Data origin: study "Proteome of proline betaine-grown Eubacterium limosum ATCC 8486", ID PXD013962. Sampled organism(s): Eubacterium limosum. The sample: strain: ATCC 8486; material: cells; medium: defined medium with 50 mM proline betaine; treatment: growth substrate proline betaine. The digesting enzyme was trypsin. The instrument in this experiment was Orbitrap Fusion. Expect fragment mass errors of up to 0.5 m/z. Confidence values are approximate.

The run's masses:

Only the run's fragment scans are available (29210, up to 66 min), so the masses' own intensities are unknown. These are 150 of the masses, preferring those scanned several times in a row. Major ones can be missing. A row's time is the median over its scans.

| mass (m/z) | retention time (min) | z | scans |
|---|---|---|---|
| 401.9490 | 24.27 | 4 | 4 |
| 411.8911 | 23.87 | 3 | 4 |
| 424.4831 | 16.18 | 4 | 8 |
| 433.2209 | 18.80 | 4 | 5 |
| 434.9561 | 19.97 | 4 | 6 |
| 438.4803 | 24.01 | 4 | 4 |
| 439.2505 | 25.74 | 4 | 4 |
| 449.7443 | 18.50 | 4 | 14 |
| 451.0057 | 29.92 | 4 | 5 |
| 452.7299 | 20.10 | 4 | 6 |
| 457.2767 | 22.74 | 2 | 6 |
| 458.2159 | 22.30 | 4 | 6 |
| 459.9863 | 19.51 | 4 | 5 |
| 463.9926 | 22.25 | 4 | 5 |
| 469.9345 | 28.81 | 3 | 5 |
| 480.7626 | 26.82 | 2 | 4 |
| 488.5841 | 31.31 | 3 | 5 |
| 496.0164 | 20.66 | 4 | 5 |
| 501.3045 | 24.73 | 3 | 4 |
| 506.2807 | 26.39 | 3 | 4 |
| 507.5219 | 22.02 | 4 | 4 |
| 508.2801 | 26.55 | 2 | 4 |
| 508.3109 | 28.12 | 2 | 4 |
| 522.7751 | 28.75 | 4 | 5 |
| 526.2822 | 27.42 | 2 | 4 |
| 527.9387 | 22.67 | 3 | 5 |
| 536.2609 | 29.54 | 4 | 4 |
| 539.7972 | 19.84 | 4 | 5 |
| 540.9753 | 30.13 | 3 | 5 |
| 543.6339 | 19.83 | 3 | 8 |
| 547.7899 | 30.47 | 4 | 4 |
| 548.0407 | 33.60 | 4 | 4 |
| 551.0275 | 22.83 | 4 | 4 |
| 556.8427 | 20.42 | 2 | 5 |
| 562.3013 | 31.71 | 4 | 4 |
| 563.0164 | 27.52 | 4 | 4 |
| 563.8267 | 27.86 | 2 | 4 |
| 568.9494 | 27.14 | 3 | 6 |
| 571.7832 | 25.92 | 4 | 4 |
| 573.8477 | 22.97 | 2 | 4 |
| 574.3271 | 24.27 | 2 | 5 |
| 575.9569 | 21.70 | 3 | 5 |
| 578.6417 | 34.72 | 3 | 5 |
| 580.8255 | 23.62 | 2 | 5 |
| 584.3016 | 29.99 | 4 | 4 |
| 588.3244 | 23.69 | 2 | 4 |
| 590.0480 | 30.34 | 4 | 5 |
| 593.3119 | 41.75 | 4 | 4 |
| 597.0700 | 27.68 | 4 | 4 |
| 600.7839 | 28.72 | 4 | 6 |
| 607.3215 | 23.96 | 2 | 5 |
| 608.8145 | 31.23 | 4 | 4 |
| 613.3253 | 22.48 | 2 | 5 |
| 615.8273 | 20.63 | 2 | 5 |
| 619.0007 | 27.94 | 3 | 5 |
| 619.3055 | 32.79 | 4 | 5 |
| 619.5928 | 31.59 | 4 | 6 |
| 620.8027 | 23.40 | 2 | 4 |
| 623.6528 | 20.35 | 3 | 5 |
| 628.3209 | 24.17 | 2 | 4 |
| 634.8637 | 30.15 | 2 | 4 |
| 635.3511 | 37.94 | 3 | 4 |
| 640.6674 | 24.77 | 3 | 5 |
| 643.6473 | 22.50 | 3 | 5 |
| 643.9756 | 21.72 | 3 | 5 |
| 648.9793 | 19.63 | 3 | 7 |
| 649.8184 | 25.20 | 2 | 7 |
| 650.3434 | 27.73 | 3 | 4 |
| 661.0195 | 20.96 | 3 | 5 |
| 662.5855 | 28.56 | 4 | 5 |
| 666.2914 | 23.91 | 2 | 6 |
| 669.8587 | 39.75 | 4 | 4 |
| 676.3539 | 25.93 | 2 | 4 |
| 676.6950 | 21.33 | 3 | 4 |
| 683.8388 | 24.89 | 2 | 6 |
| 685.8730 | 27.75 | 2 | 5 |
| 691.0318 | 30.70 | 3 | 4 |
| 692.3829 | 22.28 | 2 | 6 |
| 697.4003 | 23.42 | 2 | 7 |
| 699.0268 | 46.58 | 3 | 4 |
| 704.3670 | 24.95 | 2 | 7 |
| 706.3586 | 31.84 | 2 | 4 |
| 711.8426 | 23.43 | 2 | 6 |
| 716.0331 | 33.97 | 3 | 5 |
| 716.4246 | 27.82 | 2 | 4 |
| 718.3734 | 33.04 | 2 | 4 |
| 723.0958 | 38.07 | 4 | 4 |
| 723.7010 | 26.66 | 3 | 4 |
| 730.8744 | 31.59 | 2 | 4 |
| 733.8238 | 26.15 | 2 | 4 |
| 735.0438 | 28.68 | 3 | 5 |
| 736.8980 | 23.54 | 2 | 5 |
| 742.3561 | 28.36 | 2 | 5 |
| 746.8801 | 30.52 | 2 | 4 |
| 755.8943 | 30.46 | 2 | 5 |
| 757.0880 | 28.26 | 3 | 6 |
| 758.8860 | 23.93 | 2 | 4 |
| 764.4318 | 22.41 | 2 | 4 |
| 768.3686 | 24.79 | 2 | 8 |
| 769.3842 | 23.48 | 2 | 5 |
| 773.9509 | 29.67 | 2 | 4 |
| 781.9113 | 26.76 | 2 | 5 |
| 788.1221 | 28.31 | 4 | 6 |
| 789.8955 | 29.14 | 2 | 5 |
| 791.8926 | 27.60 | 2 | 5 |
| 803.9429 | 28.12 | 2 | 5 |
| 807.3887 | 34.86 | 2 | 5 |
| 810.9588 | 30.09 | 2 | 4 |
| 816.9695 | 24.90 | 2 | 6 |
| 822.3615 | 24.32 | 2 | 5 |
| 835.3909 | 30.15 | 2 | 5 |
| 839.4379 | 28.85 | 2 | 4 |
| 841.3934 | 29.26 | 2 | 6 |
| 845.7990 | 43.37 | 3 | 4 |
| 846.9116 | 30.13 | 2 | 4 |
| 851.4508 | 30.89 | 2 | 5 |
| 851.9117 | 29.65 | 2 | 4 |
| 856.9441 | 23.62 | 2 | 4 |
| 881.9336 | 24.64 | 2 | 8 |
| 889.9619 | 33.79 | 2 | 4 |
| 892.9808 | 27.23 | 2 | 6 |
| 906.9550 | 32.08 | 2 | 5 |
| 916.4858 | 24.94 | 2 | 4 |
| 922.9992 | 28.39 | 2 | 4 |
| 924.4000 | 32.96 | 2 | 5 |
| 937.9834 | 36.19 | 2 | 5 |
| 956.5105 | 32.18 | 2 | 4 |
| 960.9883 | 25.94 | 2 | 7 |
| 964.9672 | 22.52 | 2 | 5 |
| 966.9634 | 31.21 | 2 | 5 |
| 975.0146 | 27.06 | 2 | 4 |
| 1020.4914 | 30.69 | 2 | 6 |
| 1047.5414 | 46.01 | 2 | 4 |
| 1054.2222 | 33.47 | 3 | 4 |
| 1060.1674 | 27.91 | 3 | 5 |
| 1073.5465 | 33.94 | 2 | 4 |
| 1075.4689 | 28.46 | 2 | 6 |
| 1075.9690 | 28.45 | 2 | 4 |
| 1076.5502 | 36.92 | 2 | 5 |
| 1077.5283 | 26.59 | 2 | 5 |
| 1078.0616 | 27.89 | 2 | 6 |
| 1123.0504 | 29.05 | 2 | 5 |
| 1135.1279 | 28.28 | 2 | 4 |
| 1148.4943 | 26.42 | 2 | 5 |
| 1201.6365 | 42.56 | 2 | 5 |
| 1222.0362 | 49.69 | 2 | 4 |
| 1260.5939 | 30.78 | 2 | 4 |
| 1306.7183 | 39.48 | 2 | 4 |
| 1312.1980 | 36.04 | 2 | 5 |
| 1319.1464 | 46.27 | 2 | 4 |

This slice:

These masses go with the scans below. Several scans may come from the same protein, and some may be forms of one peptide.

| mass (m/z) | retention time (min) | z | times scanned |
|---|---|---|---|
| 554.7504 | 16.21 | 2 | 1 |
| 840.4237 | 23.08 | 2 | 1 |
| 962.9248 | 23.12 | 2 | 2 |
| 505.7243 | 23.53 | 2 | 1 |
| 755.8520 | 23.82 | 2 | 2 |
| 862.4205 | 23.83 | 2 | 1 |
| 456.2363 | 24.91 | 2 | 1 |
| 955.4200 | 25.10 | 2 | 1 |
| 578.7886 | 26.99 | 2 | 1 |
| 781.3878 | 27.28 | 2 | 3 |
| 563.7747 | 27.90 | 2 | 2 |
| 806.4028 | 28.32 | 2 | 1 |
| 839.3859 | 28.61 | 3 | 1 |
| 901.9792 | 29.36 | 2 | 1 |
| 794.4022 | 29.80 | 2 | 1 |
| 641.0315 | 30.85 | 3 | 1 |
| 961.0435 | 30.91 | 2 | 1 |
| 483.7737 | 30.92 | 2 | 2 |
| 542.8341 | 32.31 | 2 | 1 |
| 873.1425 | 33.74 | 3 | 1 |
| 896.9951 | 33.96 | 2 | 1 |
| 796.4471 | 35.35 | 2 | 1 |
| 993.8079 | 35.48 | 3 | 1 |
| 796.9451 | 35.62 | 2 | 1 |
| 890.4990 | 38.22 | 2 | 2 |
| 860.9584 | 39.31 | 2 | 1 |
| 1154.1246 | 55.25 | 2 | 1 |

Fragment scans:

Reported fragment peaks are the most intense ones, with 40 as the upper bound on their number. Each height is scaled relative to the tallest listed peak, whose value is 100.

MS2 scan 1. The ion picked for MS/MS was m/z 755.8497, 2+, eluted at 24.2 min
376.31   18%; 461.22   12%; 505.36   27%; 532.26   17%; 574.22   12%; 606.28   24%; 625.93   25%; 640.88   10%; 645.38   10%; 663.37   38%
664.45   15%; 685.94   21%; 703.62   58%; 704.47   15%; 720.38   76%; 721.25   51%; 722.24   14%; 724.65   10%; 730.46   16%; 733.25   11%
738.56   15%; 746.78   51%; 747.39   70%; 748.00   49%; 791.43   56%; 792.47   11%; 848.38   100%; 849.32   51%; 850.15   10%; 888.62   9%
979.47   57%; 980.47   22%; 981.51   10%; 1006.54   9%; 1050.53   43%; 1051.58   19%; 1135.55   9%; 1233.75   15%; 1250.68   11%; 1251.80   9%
Fragment annotation: 848.38 y8, 720.38 y6 or b7, 979.47 y9, 791.43 y7, 746.78 precursor-H2O++, 849.32 y8 M+1, 1050.53 y10, 663.37 b6, 505.36 y4, 625.93 y12++, 606.28 y5, 980.47 y9 M+1, 1051.58 y10 M+1, 376.31 y3, 532.26 b5, 664.45 b6 M+1, 461.22 b4, 792.47 y7 M+1, 1250.68 y12, 645.38 b6-H2O, 1135.55 b11, 1251.80 y12 M+1, 1006.54 b10
Peptide: LFAEAMGANTENSR
Conf.: secure, 99%
Protein: AAA domain (Dynein-related subfamily) (B2M23_13105, A0AAC9W379)

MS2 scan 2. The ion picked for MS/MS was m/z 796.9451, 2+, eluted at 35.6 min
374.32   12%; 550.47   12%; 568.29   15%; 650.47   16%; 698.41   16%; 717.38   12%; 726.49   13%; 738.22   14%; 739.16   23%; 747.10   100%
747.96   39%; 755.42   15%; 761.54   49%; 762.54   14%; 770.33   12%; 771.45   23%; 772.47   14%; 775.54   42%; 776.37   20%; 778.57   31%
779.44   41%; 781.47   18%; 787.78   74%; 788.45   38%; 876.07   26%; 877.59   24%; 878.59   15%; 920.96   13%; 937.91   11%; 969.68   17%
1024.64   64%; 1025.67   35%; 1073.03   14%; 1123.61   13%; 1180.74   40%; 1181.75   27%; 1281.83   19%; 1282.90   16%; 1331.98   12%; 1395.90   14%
Fragment annotation: 747.10 y13++, 787.78 precursor-H2O++, 1024.64 y8, 1180.74 y10, 1025.67 y8 M+1, 778.57 y6, 1181.75 y10 M+1, 877.59 y7, 1281.83 y11, 698.41 b7-NH3 or y12++, 650.47 y5, 1282.90 y11 M+1, 568.29 b6, 878.59 y7 M+1, 738.22 y13-H2O++, 1395.90 y12, 1123.61 y9, 374.32 y3, 550.47 b6-H2O
Peptide: VPNTGVFVQYLLNK via the M+1 peak
Conf.: secure, 99%
Protein: AAA domain (Dynein-related subfamily) (B2M23_13105, A0AAC9W379)

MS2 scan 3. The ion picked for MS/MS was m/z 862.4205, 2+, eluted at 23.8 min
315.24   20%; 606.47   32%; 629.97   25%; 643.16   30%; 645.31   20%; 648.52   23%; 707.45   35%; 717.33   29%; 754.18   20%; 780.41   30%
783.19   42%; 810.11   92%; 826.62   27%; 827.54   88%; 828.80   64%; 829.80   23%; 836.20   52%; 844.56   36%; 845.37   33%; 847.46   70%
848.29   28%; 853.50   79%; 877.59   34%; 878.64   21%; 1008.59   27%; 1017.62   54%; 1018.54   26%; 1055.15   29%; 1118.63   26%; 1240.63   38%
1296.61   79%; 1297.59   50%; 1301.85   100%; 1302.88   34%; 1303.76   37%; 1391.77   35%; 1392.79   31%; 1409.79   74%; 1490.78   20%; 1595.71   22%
Fragment annotation: 1296.61 y13, 853.50 precursor-H2O++, 1409.79 y14, 847.46 b8, 1017.62 b10, 1297.59 y13 M+1, 1391.77 b14, 707.45 y7, 877.59 y9, 606.47 y6, 1392.79 b14 M+1, 848.29 b8 M+1, 1008.59 y10, 1018.54 b10 M+1, 1118.63 b11, 629.97 b13-H2O++, 1595.71 y16, 878.64 y9 M+1, 645.31 b6, 315.24 b3, 754.18 y15-H2O++, 1490.78 b15
Peptide: KADIGC[Carbamidomethyl]AMGITGTDVSK
Conf.: secure, 99%
Protein: P-type Ca(2+) transporter (PTZ04_01775, A0ABT5UJA2)

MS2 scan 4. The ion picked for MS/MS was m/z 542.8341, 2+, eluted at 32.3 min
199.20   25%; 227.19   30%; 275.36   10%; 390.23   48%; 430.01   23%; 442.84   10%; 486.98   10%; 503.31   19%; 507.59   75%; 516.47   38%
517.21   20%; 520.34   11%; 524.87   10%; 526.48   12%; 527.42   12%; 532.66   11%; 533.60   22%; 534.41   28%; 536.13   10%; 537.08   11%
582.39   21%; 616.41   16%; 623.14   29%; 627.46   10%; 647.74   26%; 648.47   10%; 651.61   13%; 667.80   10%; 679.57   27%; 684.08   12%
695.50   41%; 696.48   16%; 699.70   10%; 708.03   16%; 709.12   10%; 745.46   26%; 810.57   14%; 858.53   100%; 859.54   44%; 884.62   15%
Fragment annotation: 858.53 y7, 390.23 y3, 859.54 y7 M+1, 695.50 b6, 227.19 b2, 745.46 y6, 199.20 a2, 430.01 y7++, 582.39 b5, 503.31 y4, 616.41 y5, 696.48 b6 M+1, 810.57 b7
Peptide: LIIELLDQK
Conf.: secure, 99%
Protein: AAA domain (Dynein-related subfamily) (B2M23_13105, A0AAC9W379)

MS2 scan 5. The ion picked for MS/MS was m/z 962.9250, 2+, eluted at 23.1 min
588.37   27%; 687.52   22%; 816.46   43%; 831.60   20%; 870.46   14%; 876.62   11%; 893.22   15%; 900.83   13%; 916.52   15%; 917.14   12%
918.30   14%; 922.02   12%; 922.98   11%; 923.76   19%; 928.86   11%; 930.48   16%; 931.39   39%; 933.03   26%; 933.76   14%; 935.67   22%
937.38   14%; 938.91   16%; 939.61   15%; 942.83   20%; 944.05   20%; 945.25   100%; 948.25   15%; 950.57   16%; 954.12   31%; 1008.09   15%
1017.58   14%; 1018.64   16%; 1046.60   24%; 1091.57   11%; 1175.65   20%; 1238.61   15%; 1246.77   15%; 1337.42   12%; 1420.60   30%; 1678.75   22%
Fragment annotation: 816.46 y7, 954.12 precursor-H2O++, 1420.60 y13, 588.37 y5, 1046.60 y9, 1678.75 y15, 687.52 y6, 1175.65 y10, 1238.61 b11, 1246.77 y11
Peptide: VM[Oxidation]EESSAETEEVNAVER
Conf.: secure, 99%
Protein: AAA domain (Dynein-related subfamily) (B2M23_13105, A0AAC9W379)

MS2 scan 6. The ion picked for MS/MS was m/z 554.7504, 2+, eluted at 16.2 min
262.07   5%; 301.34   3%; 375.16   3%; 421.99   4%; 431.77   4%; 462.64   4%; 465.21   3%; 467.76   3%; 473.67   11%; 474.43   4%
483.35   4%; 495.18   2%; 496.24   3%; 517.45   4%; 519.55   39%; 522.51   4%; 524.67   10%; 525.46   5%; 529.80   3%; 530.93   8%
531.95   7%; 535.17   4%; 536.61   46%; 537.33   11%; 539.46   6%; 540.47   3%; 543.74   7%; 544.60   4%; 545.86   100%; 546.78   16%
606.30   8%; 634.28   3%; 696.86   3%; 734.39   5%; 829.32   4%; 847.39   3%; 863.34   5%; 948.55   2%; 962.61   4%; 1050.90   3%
Fragment annotation: 545.86 precursor-H2O++, 473.67 y8-H2O++, 606.30 y5, 863.34 y7, 262.07 y2, 829.32 b8-H2O, 535.17 y4, 847.39 b8
Peptide: SGTEQAC[Carbamidomethyl]IDK
Conf.: secure, 99%
Protein: Uroporphyrinogen decarboxylase (B2M23_09060, A0AAC9W345)

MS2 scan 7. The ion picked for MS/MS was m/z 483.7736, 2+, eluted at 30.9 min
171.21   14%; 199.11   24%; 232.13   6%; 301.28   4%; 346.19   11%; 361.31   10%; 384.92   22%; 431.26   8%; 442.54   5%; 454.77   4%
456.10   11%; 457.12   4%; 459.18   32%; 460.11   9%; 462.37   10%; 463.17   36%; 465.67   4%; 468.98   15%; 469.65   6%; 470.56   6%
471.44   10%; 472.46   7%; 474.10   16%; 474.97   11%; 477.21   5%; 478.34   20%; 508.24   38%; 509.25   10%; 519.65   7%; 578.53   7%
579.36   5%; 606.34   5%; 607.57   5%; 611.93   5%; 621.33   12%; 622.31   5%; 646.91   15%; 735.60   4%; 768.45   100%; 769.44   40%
Fragment annotation: 768.45 y6, 769.44 y6 M+1, 508.24 y4, 459.18 b4, 199.11 b2, 384.92 y6++, 171.21 a2, 621.33 y5, 346.19 b3, 509.25 y4 M+1, 361.31 y3, 460.11 b4 M+1, 431.26 a4, 232.13 y2, 622.31 y5 M+1, 606.34 b5
Peptide: VVFLFEGR
Conf.: secure, 99%
Protein: AAA domain (Dynein-related subfamily) (B2M23_13105, A0AAC9W379)

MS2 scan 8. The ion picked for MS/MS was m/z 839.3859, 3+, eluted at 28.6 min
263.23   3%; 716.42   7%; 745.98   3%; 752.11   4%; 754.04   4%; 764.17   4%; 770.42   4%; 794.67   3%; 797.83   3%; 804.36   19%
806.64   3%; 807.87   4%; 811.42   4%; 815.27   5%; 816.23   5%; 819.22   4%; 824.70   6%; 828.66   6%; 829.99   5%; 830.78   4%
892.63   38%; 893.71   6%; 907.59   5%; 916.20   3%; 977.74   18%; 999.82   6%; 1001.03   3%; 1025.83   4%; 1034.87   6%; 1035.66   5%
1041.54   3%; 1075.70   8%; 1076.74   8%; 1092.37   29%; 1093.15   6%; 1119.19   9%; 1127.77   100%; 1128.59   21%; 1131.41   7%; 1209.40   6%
Fragment annotation: 1127.77 y21++, 892.63 y16++, 1092.37 y20++, 804.36 a8, 977.74 y18++, 716.42 b7-NH3, 1034.87 y19++, 764.17 y13++, 811.42 y7, 1041.54 y9, 263.23 b2
Peptide: VYANDGIVSAEDIKDDGFTDSER
Conf.: secure, 99%
Protein: P-type Ca(2+) transporter (PTZ04_01775, A0ABT5UJA2)

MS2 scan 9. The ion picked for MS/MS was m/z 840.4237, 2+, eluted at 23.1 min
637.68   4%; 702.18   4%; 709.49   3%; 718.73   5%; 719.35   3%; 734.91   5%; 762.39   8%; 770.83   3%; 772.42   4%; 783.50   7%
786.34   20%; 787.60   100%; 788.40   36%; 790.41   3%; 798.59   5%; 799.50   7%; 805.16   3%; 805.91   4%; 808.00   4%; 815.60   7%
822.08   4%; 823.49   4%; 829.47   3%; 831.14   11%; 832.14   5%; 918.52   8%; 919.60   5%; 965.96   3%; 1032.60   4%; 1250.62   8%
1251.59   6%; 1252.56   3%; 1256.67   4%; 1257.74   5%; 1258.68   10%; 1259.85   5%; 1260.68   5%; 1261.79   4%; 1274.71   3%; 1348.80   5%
Fragment annotation: 831.14 precursor-H2O++, 918.52 y8 or b7, 1348.80 b11, 1257.74 y11-NH3, 1256.67 y11-H2O, 1032.60 y9, 1274.71 y11
Peptide: IYEELNRPGFEGQK
Conf.: secure, 99%
Protein: Uroporphyrinogen decarboxylase (B2M23_09060, A0AAC9W345)

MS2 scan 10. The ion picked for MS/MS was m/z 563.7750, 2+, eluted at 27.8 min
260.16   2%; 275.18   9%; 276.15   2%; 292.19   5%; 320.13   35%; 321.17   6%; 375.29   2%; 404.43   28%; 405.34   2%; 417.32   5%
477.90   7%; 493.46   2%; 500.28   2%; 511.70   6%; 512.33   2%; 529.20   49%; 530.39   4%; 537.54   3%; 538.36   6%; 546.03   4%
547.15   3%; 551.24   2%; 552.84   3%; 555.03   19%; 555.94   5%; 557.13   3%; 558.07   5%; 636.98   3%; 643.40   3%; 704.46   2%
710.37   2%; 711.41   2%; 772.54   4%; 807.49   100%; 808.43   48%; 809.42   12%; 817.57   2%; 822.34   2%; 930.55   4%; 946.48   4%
Fragment annotation: 807.49 y7, 808.43 y7 M+1, 320.13 b3, 404.43 y7++, 555.03 precursor-H2O++, 477.90 y8++, 538.36 y4, 292.19 a3, 417.32 b4, 260.16 y2, 500.28 b5-H2O, 710.37 y6, 375.29 y3
Peptide: DGFPTAYDIK
Conf.: secure, 99%
Protein: GntR family transcriptional regulator (B2M23_05765, A0A0U2WQM6)

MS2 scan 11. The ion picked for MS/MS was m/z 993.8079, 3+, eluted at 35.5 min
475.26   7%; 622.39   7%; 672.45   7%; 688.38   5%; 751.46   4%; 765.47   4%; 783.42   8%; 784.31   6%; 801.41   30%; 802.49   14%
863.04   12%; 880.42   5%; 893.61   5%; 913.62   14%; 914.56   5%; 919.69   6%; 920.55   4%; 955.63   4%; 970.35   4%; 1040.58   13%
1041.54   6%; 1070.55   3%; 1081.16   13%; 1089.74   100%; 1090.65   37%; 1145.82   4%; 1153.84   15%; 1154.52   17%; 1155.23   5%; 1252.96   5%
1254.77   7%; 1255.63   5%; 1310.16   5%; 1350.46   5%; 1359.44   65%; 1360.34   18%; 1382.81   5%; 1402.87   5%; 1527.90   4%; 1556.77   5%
Fragment annotation: 1089.74 y19++, 1359.44 b24++, 801.41 b7, 1154.52 y20++, 913.62 b17++, 802.49 b7 M+1, 1040.58 y8, 863.04 y14++, 783.42 b7-H2O, 1254.77 b12, 622.39 y5, 672.45 b6, 475.26 y4, 919.69 y15++, 1041.54 y8 M+1, 1252.96 b22++, 1402.87 b25++, 1255.63 b12 M+1, 1350.46 b24-H2O++, 880.42 y7, 970.35 b18++, 955.63 b9, 751.46 y6, 1070.55 b10
Peptide: ITSQELEPGDAIQSENLLC[Carbamidomethyl]EEFNVSR via the M+1 peak
Conf.: favoured, 70%
Competing matches: ITSQELEPGDAIQSEN[Deamidated]LLC[Carbamidomethyl]EEFNVSR - outside chance, 25%
The extra dalton could be deamidation or an isotope peak.
Protein: GntR family transcriptional regulator (B2M23_05765, A0A0U2WQM6)

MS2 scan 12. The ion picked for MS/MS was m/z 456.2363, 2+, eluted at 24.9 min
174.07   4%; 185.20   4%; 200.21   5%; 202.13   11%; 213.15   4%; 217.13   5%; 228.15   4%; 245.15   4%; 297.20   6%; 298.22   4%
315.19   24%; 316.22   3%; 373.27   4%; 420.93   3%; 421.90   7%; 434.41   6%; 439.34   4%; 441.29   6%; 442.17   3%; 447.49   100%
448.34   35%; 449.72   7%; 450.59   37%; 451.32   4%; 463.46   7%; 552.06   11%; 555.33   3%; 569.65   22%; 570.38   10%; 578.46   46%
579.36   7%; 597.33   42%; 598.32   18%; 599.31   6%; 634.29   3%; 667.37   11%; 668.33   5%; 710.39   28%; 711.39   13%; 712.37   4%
Fragment annotation: 447.49 precursor-H2O++, 597.33 y5, 710.39 y6, 315.19 b3, 598.32 y5 M+1, 711.39 y6 M+1, 202.13 b2, 297.20 b3-H2O, 185.20 b2-NH3, 174.07 a2
Peptide: NSIFAMTK
Conf.: probable, 90%
Protein: GntR family transcriptional regulator (B2M23_05765, A0A0U2WQM6)

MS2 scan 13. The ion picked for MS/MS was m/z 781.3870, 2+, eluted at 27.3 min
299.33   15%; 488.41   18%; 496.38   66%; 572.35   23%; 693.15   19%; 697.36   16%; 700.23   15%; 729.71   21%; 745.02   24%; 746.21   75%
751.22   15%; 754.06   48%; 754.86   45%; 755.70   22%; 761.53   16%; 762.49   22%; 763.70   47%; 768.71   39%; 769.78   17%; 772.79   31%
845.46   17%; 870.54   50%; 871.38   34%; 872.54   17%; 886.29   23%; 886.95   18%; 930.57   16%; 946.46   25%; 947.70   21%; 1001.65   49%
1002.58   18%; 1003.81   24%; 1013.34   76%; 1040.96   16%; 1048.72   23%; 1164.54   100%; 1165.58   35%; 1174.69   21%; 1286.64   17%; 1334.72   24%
Fragment annotation: 1164.54 y10, 496.38 y4, 870.54 y8, 1001.65 y9, 1165.58 y10 M+1, 871.38 y8 M+1, 772.79 precursor-H2O++, 1334.72 y12, 762.49 b7-NH3, 1002.58 y9 M+1, 761.53 b7-H2O, 299.33 b3
Peptide: LNAVYMSSTVTYGR
Conf.: probable, 90%
Protein: P-type Ca(2+) transporter (PTZ04_01775, A0ABT5UJA2)

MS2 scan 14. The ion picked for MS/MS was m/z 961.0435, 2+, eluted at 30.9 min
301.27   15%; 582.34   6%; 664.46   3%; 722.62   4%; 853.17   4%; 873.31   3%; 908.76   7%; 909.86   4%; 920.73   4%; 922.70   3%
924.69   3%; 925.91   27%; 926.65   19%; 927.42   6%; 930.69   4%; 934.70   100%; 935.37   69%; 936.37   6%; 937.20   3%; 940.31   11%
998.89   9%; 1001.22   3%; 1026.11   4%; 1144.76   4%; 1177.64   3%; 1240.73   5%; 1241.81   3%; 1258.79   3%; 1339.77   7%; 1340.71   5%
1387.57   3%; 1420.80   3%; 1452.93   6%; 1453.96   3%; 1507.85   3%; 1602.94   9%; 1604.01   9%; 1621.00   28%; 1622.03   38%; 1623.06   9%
Fragment annotation: 1621.00 b15, 301.27 y3, 1602.94 b15-H2O, 1604.01 b15-H2O M+1, 1339.77 y12, 582.34 b6, 1452.93 y13, 1340.71 y12 M+1, 1144.76 b11, 1453.96 y13 M+1, 924.69 b9, 922.70 y8-H2O, 1507.85 b14, 1420.80 b13
Peptide: KGLAVLVNEGYIYSIPGK
Conf.: secure, 99%
Protein: GntR family transcriptional regulator (B2M23_05765, A0A0U2WQM6)

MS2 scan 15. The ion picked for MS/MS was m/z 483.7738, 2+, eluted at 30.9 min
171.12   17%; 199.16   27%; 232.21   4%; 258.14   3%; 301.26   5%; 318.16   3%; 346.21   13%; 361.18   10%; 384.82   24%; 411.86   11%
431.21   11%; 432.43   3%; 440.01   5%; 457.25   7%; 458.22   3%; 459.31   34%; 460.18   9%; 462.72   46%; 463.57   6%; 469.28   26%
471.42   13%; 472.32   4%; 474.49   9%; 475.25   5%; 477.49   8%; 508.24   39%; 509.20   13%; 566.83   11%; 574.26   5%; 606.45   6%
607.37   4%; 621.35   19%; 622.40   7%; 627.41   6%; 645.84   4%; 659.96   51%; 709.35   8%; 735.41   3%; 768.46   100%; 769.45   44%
Same precursor as scan 7 and at about the same time. Recurring here: that scan's b4, b5, y2, y3, y4, y5, y6 and y6++.
Fragment annotation: 768.46 y6, 769.45 y6 M+1, 508.24 y4, 459.31 b4, 199.16 b2, 384.82 y6++, 621.35 y5, 171.12 a2, 509.20 y4 M+1, 346.21 b3, 361.18 y3, 460.18 b4 M+1, 622.40 y5 M+1, 606.45 b5, 232.21 y2, 318.16 a3, 735.41 b6
Peptide: VVFLFEGR
Conf.: secure, 99%
Protein: AAA domain (Dynein-related subfamily) (B2M23_13105, A0AAC9W379)

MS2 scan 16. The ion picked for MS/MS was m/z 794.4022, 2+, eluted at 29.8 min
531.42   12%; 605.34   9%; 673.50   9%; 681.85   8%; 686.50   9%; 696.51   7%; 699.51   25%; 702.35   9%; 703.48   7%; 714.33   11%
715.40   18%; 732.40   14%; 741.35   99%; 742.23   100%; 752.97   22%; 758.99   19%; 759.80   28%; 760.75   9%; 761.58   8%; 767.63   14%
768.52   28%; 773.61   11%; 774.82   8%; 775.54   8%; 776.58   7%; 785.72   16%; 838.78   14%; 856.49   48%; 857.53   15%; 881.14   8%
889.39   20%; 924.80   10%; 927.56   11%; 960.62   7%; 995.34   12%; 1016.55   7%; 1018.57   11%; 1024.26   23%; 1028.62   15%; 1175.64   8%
Fragment annotation: 856.49 y8, 715.40 b7-NH3, 785.72 precursor-H2O++, 857.53 y8 M+1, 1028.62 y10, 732.40 b7, 531.42 y5, 927.56 y9, 1175.64 y11
Peptide: NAVQFTAPDLPAGMR
Conf.: secure, 99%
Protein: Type I phosphodiesterase / nucleotide pyrophosphatase (B2M23_18455, A0AAC9W4Y8)

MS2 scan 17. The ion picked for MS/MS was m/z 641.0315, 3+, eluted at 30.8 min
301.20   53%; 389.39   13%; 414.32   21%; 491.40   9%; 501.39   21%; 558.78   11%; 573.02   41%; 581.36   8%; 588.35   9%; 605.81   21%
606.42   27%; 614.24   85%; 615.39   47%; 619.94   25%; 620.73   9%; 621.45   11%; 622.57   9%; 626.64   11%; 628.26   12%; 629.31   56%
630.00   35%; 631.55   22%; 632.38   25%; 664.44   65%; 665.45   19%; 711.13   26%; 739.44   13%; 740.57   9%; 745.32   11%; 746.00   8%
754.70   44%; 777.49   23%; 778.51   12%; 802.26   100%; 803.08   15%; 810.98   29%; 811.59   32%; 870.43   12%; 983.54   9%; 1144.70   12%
Fragment annotation: 664.44 y6, 629.31 b12++, 301.20 y3, 754.70 b14++, 573.02 b11++, 810.98 b15++, 711.13 b13++, 777.49 y7, 501.39 y5, 414.32 y4, 665.45 y6 M+1, 389.39 y7++ or b8-H2O++, 1144.70 b11, 491.40 b10++
Peptide: KGLAVLVNEGYIYSIPGK
Conf.: probable, 90%
Protein: GntR family transcriptional regulator (B2M23_05765, A0A0U2WQM6)

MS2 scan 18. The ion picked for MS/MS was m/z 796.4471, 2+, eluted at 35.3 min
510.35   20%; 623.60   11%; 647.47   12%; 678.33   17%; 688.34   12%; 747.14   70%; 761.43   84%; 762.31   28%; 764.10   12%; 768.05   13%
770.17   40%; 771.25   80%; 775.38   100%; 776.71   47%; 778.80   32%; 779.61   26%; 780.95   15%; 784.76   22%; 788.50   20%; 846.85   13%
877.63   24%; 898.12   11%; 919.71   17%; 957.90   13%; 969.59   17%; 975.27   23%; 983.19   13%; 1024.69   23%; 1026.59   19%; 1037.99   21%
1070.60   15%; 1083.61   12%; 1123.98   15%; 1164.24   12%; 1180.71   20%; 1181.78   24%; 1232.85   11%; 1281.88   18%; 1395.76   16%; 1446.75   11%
Fragment annotation: 761.43 y6-NH3, 747.14 y13++, 778.80 y6, 762.31 y6-NH3 M+1, 877.63 y7, 1024.69 y8, 1180.71 y10, 1281.88 y11, 1395.76 y12, 1123.98 y9
Peptide: VPNTGVFVQYLLNK
Conf.: secure, 99%
Protein: AAA domain (Dynein-related subfamily) (B2M23_13105, A0AAC9W379)

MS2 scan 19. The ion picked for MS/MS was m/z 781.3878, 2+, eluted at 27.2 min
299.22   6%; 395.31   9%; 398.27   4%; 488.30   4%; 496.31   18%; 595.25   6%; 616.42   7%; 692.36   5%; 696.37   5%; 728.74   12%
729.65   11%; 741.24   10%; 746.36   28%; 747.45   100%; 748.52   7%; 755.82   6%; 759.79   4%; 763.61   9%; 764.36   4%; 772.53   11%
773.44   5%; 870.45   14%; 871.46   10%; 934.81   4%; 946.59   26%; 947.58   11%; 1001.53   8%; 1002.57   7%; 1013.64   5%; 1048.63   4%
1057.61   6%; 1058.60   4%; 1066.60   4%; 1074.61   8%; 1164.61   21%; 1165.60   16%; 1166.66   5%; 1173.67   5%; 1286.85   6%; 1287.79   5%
The same precursor as scan 13 and at about the same time. Shared peaks include scan 13's b3, y4, y8, y9 and y10.
Fragment annotation: 1164.61 y10, 496.31 y4, 1165.60 y10 M+1, 870.45 y8, 772.53 precursor-H2O++, 871.46 y8 M+1, 395.31 y3, 1001.53 y9, 595.25 y5, 299.22 b3, 692.36 b6, 696.37 y6, 1066.60 b10, 398.27 b4, 1048.63 b10-H2O
Peptide: LNAVYMSSTVTYGR
Conf.: secure, 99%
Protein: P-type Ca(2+) transporter (PTZ04_01775, A0ABT5UJA2)

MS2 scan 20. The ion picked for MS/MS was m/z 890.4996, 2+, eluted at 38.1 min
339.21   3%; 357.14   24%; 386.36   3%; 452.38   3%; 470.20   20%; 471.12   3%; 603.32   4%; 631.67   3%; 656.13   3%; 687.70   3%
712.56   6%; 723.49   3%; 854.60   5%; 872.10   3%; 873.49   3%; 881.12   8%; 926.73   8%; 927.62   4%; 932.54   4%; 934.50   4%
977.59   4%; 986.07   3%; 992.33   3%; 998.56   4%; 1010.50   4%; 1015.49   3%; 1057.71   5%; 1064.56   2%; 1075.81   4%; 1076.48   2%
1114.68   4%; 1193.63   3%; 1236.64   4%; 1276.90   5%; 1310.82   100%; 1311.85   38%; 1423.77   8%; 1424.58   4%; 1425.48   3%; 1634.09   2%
Fragment annotation: 1310.82 y12, 1311.85 y12 M+1, 357.14 b3, 470.20 b4, 881.12 precursor-H2O++, 1423.77 y13, 926.73 y8, 712.56 y13++, 854.60 b8, 1057.71 y9, 1276.90 b12, 1114.68 y10, 603.32 y5, 934.50 b9-NH3, 1424.58 y13 M+1, 927.62 y8 M+1, 723.49 b7, 656.13 y12++, 471.12 b4 M+1, 339.21 b3-H2O, 452.38 b4-H2O, 1064.56 b10, 1634.09 b15
Peptide: NLEIPVGMPLLVVEEK
Conf.: secure, 99%
Protein: GntR family transcriptional regulator (B2M23_05765, A0A0U2WQM6)

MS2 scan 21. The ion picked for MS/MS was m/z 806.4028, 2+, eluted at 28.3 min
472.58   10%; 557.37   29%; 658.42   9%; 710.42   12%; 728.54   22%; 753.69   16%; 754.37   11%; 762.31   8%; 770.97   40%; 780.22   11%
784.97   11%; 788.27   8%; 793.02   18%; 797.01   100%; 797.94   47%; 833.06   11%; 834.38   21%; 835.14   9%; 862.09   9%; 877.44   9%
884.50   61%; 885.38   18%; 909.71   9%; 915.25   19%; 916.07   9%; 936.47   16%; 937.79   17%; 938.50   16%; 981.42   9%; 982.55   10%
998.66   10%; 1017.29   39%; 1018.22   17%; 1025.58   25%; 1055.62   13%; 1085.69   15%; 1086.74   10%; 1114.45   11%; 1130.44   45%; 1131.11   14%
Fragment annotation: 797.01 precursor-H2O++, 884.50 y8, 557.37 y5, 728.54 b7, 885.38 y8 M+1, 936.47 b9-H2O, 1085.69 y10, 1055.62 b10, 710.42 b7-H2O, 998.66 y9, 1086.74 y10 M+1, 658.42 y6
Peptide: NLADLSNPETPLGDR
Conf.: probable, 90%
Protein: P-type Ca(2+) transporter (PTZ04_01775, A0ABT5UJA2)

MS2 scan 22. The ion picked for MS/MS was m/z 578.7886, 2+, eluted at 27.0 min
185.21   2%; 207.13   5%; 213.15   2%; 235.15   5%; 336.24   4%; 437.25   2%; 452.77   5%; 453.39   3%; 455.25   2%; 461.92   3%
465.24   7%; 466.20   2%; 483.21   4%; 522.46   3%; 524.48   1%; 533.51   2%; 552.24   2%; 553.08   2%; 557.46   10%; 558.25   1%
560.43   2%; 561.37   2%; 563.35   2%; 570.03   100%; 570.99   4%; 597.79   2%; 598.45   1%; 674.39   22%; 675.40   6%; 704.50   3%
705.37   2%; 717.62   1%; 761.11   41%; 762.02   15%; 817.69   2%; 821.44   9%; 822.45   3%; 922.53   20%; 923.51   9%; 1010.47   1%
Fragment annotation: 570.03 precursor-H2O++, 674.39 y6, 922.53 y8, 923.51 y8 M+1, 821.44 y7, 465.24 b4-H2O, 675.40 y6 M+1, 235.15 b2, 452.77 y8-H2O++, 207.13 a2, 336.24 b3, 483.21 b4, 461.92 y8++, 560.43 y5-NH3, 1010.47 b9
Peptide: YATFPEMVAK
Conf.: probable, 90%
Protein: GntR family transcriptional regulator (B2M23_05765, A0A0U2WQM6)

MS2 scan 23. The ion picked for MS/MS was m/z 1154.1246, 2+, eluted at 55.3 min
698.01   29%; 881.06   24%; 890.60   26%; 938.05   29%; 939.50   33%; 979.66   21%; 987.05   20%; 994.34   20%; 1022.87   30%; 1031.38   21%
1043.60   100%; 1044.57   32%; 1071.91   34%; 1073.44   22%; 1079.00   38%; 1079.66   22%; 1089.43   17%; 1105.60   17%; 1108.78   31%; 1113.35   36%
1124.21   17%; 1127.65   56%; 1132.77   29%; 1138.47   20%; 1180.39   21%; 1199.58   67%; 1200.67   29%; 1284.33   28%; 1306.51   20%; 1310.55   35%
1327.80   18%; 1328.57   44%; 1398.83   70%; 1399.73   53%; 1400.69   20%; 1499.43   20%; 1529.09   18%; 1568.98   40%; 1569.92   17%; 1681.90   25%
Fragment annotation: 1398.83 y13, 1199.58 y11, 1399.73 y13 M+1, 1568.98 y15, 1071.91 y9, 1200.67 y11 M+1, 890.60 b10-H2O, 1681.90 y16, 979.66 b11, 1327.80 y12, 1569.92 y15 M+1
Peptide: IGIAAQALGLAQGAFDETVAYVK via the M+1 peak
Conf.: probable, 90%
Protein: Acyl-CoA dehydrogenase (B2M23_01180, A0AAC9W1U1)

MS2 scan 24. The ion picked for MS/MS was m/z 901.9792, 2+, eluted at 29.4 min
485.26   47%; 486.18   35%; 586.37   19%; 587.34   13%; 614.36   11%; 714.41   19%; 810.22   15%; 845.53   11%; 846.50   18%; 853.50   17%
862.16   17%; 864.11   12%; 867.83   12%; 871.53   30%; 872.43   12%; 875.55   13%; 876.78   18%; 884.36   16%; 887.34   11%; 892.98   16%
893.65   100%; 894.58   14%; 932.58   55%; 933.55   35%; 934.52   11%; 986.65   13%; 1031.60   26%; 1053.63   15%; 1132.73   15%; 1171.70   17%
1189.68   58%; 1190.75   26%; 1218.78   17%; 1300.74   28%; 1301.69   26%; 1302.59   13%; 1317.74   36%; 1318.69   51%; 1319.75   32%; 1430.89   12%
Fragment annotation: 1189.68 y11, 932.58 y8, 1318.69 b13, 485.26 y4, 1317.74 y12, 933.55 y8 M+1, 1319.75 b13 M+1, 871.53 b9, 1300.74 y12-NH3 or b13-H2O, 1031.60 y9, 1190.75 y11 M+1, 714.41 y6, 586.37 y5, 853.50 b9-H2O, 1171.70 y11-H2O, 892.98 precursor-H2O++, 1132.73 y10, 810.22 y15++, 1430.89 y13, 872.43 b9 M+1, 614.36 b6, 845.53 y7
Peptide: IAGMIQGTVSMQTPLQK
Conf.: secure, 99%
Protein: P-type Ca(2+) transporter (PTZ04_01775, A0ABT5UJA2)

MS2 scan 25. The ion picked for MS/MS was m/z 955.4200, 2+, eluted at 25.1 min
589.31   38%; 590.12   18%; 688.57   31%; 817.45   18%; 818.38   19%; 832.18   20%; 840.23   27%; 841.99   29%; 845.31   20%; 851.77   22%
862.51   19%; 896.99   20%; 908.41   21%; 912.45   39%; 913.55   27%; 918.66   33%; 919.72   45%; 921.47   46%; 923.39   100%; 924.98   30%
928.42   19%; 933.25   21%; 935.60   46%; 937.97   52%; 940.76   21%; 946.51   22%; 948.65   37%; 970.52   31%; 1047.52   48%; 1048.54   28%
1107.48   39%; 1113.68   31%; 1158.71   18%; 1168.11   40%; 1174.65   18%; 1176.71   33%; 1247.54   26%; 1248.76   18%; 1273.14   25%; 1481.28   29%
Fragment annotation: 1047.52 y9, 589.31 y5, 1176.71 y10, 688.57 y6, 1048.54 y9 M+1, 1247.54 y11, 845.31 b8-H2O, 896.99 y16-H2O++, 928.42 y8-H2O, 590.12 y5 M+1, 817.45 y7
Peptide: VMEESSAETEEVN[Deamidated]AVER
Conf.: probable, 95%
Protein: AAA domain (Dynein-related subfamily) (B2M23_13105, A0AAC9W379)

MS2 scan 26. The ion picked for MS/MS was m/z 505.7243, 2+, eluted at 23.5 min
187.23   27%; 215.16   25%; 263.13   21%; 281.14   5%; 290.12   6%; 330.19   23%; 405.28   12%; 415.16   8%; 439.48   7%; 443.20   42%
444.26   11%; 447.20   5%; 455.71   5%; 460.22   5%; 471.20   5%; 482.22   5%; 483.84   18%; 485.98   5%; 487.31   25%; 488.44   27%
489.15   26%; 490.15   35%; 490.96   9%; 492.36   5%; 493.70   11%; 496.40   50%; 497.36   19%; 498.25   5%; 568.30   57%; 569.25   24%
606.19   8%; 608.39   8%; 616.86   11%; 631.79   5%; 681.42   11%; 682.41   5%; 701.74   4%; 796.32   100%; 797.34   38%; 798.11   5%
Fragment annotation: 796.32 y6, 568.30 y4, 496.40 precursor-H2O++, 443.20 b4, 797.34 y6 M+1, 187.23 a2, 215.16 b2, 569.25 y4 M+1, 330.19 b3, 405.28 y3, 681.42 y5, 444.26 b4 M+1, 606.19 b5, 290.12 y2, 682.41 y5 M+1
Peptide: DVDLYDDR
Conf.: secure, 99%
Protein: AAA domain (Dynein-related subfamily) (B2M23_13105, A0AAC9W379)

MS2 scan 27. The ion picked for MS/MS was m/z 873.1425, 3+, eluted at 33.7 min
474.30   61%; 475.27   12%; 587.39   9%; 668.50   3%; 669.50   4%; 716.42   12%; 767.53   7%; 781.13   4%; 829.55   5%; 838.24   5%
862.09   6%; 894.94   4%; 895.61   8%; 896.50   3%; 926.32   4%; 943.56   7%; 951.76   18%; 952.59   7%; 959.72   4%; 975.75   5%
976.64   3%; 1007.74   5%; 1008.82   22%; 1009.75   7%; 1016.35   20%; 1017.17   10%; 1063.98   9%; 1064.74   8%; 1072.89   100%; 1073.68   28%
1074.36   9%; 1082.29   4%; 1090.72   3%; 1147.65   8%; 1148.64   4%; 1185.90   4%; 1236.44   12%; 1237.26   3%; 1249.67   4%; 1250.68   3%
Fragment annotation: 1072.89 b19++, 474.30 y4, 1016.35 b18++ or y18-H2O++, 951.76 b17++, 1236.44 b22++, 475.27 y4 M+1, 716.42 y6, 1063.98 b19-H2O++ or b19-NH3++, 587.39 y5, 895.61 b8, 1147.65 y10, 943.56 y8, 767.53 b7, 862.09 y15++, 838.24 b15++, 829.55 y7, 926.32 y16++, 1148.64 y10 M+1, 894.94 b16++, 1082.29 y19++, 1185.90 b21++, 1090.72 y9, 896.50 b8 M+1, 668.50 b6
Peptide: LIEVNVVKPSYEVGFNLEIPETK
Conf.: secure, 99%
Protein: GntR family transcriptional regulator (B2M23_05765, A0A0U2WQM6)

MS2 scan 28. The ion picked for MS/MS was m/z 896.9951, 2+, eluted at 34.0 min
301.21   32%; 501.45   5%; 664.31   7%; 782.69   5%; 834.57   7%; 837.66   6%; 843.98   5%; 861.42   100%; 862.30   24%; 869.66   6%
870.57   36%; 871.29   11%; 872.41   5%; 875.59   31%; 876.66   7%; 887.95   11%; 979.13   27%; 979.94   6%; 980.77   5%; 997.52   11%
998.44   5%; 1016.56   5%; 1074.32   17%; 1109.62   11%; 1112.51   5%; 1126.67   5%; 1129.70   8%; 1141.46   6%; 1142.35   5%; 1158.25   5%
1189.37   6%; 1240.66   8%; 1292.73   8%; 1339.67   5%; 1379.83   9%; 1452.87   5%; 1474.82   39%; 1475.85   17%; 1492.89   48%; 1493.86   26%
Relative to scan 14, this peptide measures about 128.10 Da lighter. Shared peaks include scan 14's y3, y12 and y13. Shifted by that mass: scan 14's b11 to 1016.56 (b10 here), b13 to 1292.73 (b12 here), b14 to 1379.83 (b13 here), b15 to 1492.89 (b14 here).
Fragment annotation: 1492.89 b14, 1474.82 b14-H2O, 301.21 y3, 1493.86 b14 M+1, 1109.62 y10-NH3, 997.52 y9, 887.95 precursor-H2O++, 1379.83 b13, 1240.66 y11, 1129.70 b11, 1292.73 b12, 664.31 y6, 1339.67 y12, 1452.87 y13, 998.44 y9 M+1, 1016.56 b10, 1126.67 y10, 501.45 y5, 1112.51 b11-NH3
Peptide: GLAVLVNEGYIYSIPGK
Conf.: secure, 99%
Protein: GntR family transcriptional regulator (B2M23_05765, A0A0U2WQM6)

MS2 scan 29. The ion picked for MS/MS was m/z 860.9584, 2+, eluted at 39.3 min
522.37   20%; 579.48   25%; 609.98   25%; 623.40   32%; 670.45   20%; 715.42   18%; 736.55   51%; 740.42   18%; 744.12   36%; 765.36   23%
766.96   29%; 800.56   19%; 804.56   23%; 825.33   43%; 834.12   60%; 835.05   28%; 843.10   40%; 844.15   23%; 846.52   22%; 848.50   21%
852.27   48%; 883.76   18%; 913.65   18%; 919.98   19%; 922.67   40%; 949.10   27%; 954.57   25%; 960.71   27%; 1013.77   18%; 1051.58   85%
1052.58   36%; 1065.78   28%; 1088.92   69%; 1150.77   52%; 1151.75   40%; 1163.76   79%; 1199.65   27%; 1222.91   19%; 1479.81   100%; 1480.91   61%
Fragment annotation: 1479.81 y15, 1051.58 y9, 1480.91 y15 M+1, 1150.77 y10, 736.55 y6, 852.27 precursor-H2O++, 1151.75 y10 M+1, 922.67 y8, 1052.58 y9 M+1, 623.40 y5, 1199.65 b13, 804.56 y16++, 670.45 b8, 522.37 y4, 740.42 y15++
Peptide: IQGGGSAVESVLTDLFK
Conf.: secure, 99%
Protein: AAA domain (Dynein-related subfamily) (B2M23_13105, A0AAC9W379)

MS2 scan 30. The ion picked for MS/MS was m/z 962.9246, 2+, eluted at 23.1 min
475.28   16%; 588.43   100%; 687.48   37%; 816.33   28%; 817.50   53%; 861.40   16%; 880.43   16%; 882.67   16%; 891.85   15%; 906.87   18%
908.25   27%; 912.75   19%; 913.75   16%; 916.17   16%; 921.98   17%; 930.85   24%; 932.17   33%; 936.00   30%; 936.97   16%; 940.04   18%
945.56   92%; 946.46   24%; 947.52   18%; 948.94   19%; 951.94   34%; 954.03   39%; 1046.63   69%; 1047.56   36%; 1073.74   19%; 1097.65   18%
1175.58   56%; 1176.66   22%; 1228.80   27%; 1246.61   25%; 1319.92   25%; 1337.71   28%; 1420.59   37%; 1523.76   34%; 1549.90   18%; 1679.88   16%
Same precursor as scan 5 and at about the same time. The peaks in common include that scan's y5, y6, y7, y9, y10, y11 and y13.
Fragment annotation: 588.43 y5, 945.56 y8, 1046.63 y9, 1175.58 y10, 954.03 precursor-H2O++, 687.48 y6, 1420.59 y13, 1047.56 y9 M+1, 1337.71 b12, 816.33 y7, 1228.80 y11-H2O, 1246.61 y11, 946.46 y8 M+1, 1176.66 y10 M+1, 1549.90 y14, 861.40 b8-H2O
Peptide: VM[Oxidation]EESSAETEEVNAVER
Conf.: secure, 99%
Protein: AAA domain (Dynein-related subfamily) (B2M23_13105, A0AAC9W379)

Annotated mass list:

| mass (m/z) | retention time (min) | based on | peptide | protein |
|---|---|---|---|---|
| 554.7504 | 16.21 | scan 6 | SGTEQAC[Carbamidomethyl]IDK | Uroporphyrinogen decarboxylase (A0AAC9W345) |
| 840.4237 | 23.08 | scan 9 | IYEELNRPGFEGQK | Uroporphyrinogen decarboxylase (A0AAC9W345) |
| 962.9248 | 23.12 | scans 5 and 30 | VM[Oxidation]EESSAETEEVNAVER | AAA domain (Dynein-related subfamily) (A0AAC9W379) |
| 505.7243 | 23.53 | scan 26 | DVDLYDDR | AAA domain (Dynein-related subfamily) (A0AAC9W379) |
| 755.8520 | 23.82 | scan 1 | LFAEAMGANTENSR | AAA domain (Dynein-related subfamily) (A0AAC9W379) |
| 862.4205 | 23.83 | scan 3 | KADIGC[Carbamidomethyl]AMGITGTDVSK | P-type Ca(2+) transporter (A0ABT5UJA2) |
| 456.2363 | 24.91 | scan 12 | NSIFAMTK | GntR family transcriptional regulator (A0A0U2WQM6) |
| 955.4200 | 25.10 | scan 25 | VMEESSAETEEVN[Deamidated]AVER | AAA domain (Dynein-related subfamily) (A0AAC9W379) |
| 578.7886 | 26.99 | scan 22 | YATFPEMVAK | GntR family transcriptional regulator (A0A0U2WQM6) |
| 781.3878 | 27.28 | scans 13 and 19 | LNAVYMSSTVTYGR | P-type Ca(2+) transporter (A0ABT5UJA2) |
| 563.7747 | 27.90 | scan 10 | DGFPTAYDIK | GntR family transcriptional regulator (A0A0U2WQM6) |
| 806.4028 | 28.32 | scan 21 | NLADLSNPETPLGDR | P-type Ca(2+) transporter (A0ABT5UJA2) |
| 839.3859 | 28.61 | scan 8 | VYANDGIVSAEDIKDDGFTDSER | P-type Ca(2+) transporter (A0ABT5UJA2) |
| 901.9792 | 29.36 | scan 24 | IAGMIQGTVSMQTPLQK | P-type Ca(2+) transporter (A0ABT5UJA2) |
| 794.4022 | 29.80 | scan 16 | NAVQFTAPDLPAGMR | Type I phosphodiesterase / nucleotide pyrophosphatase (A0AAC9W4Y8) |
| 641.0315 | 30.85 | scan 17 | KGLAVLVNEGYIYSIPGK | GntR family transcriptional regulator (A0A0U2WQM6) |
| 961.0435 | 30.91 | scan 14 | KGLAVLVNEGYIYSIPGK | GntR family transcriptional regulator (A0A0U2WQM6) |
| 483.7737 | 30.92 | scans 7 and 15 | VVFLFEGR | AAA domain (Dynein-related subfamily) (A0AAC9W379) |
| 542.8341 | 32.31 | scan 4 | LIIELLDQK | AAA domain (Dynein-related subfamily) (A0AAC9W379) |
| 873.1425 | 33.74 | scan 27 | LIEVNVVKPSYEVGFNLEIPETK | GntR family transcriptional regulator (A0A0U2WQM6) |
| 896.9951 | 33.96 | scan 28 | GLAVLVNEGYIYSIPGK | GntR family transcriptional regulator (A0A0U2WQM6) |
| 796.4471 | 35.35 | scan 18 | VPNTGVFVQYLLNK | AAA domain (Dynein-related subfamily) (A0AAC9W379) |
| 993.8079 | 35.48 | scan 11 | ITSQELEPGDAIQSENLLC[Carbamidomethyl]EEFNVSR via the M+1 peak (uncertain) | GntR family transcriptional regulator (A0A0U2WQM6) |
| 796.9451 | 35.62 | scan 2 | VPNTGVFVQYLLNK via the M+1 peak | AAA domain (Dynein-related subfamily) (A0AAC9W379) |
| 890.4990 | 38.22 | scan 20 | NLEIPVGMPLLVVEEK | GntR family transcriptional regulator (A0A0U2WQM6) |
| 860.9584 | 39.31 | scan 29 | IQGGGSAVESVLTDLFK | AAA domain (Dynein-related subfamily) (A0AAC9W379) |
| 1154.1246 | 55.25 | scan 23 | IGIAAQALGLAQGAFDETVAYVK via the M+1 peak | Acyl-CoA dehydrogenase (A0AAC9W1U1) |

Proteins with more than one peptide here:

- Scans 1, 2, 4, 5, 7, 15, 18, 25, 26, 29 and 30: 7 peptides of AAA domain (Dynein-related subfamily) (B2M23_13105, A0AAC9W379). These scans cover residues 53-60, 266-274, 360-373, 431-438, 604-620, 687-700 and 939-955 of its 1001 residues.
- Scans 3, 8, 13, 19, 21 and 24: 5 peptides of P-type Ca(2+) transporter (PTZ04_01775, A0ABT5UJA2). These scans cover residues 184-212, 229-245, 350-372 and 644-660 of its 895 residues.
- Scans 6 and 9: 2 peptides of Uroporphyrinogen decarboxylase (B2M23_09060, A0AAC9W345). These scans cover residues 132-145 and 330-339 of its 385 residues.
- Scans 10, 11, 12, 14, 17, 20, 22, 27 and 28: 8 peptides of GntR family transcriptional regulator (B2M23_05765, A0A0U2WQM6). These scans cover residues 17-42, 47-64, 95-117, 129-138, 155-164, 166-173 and 189-204 of its 234 residues.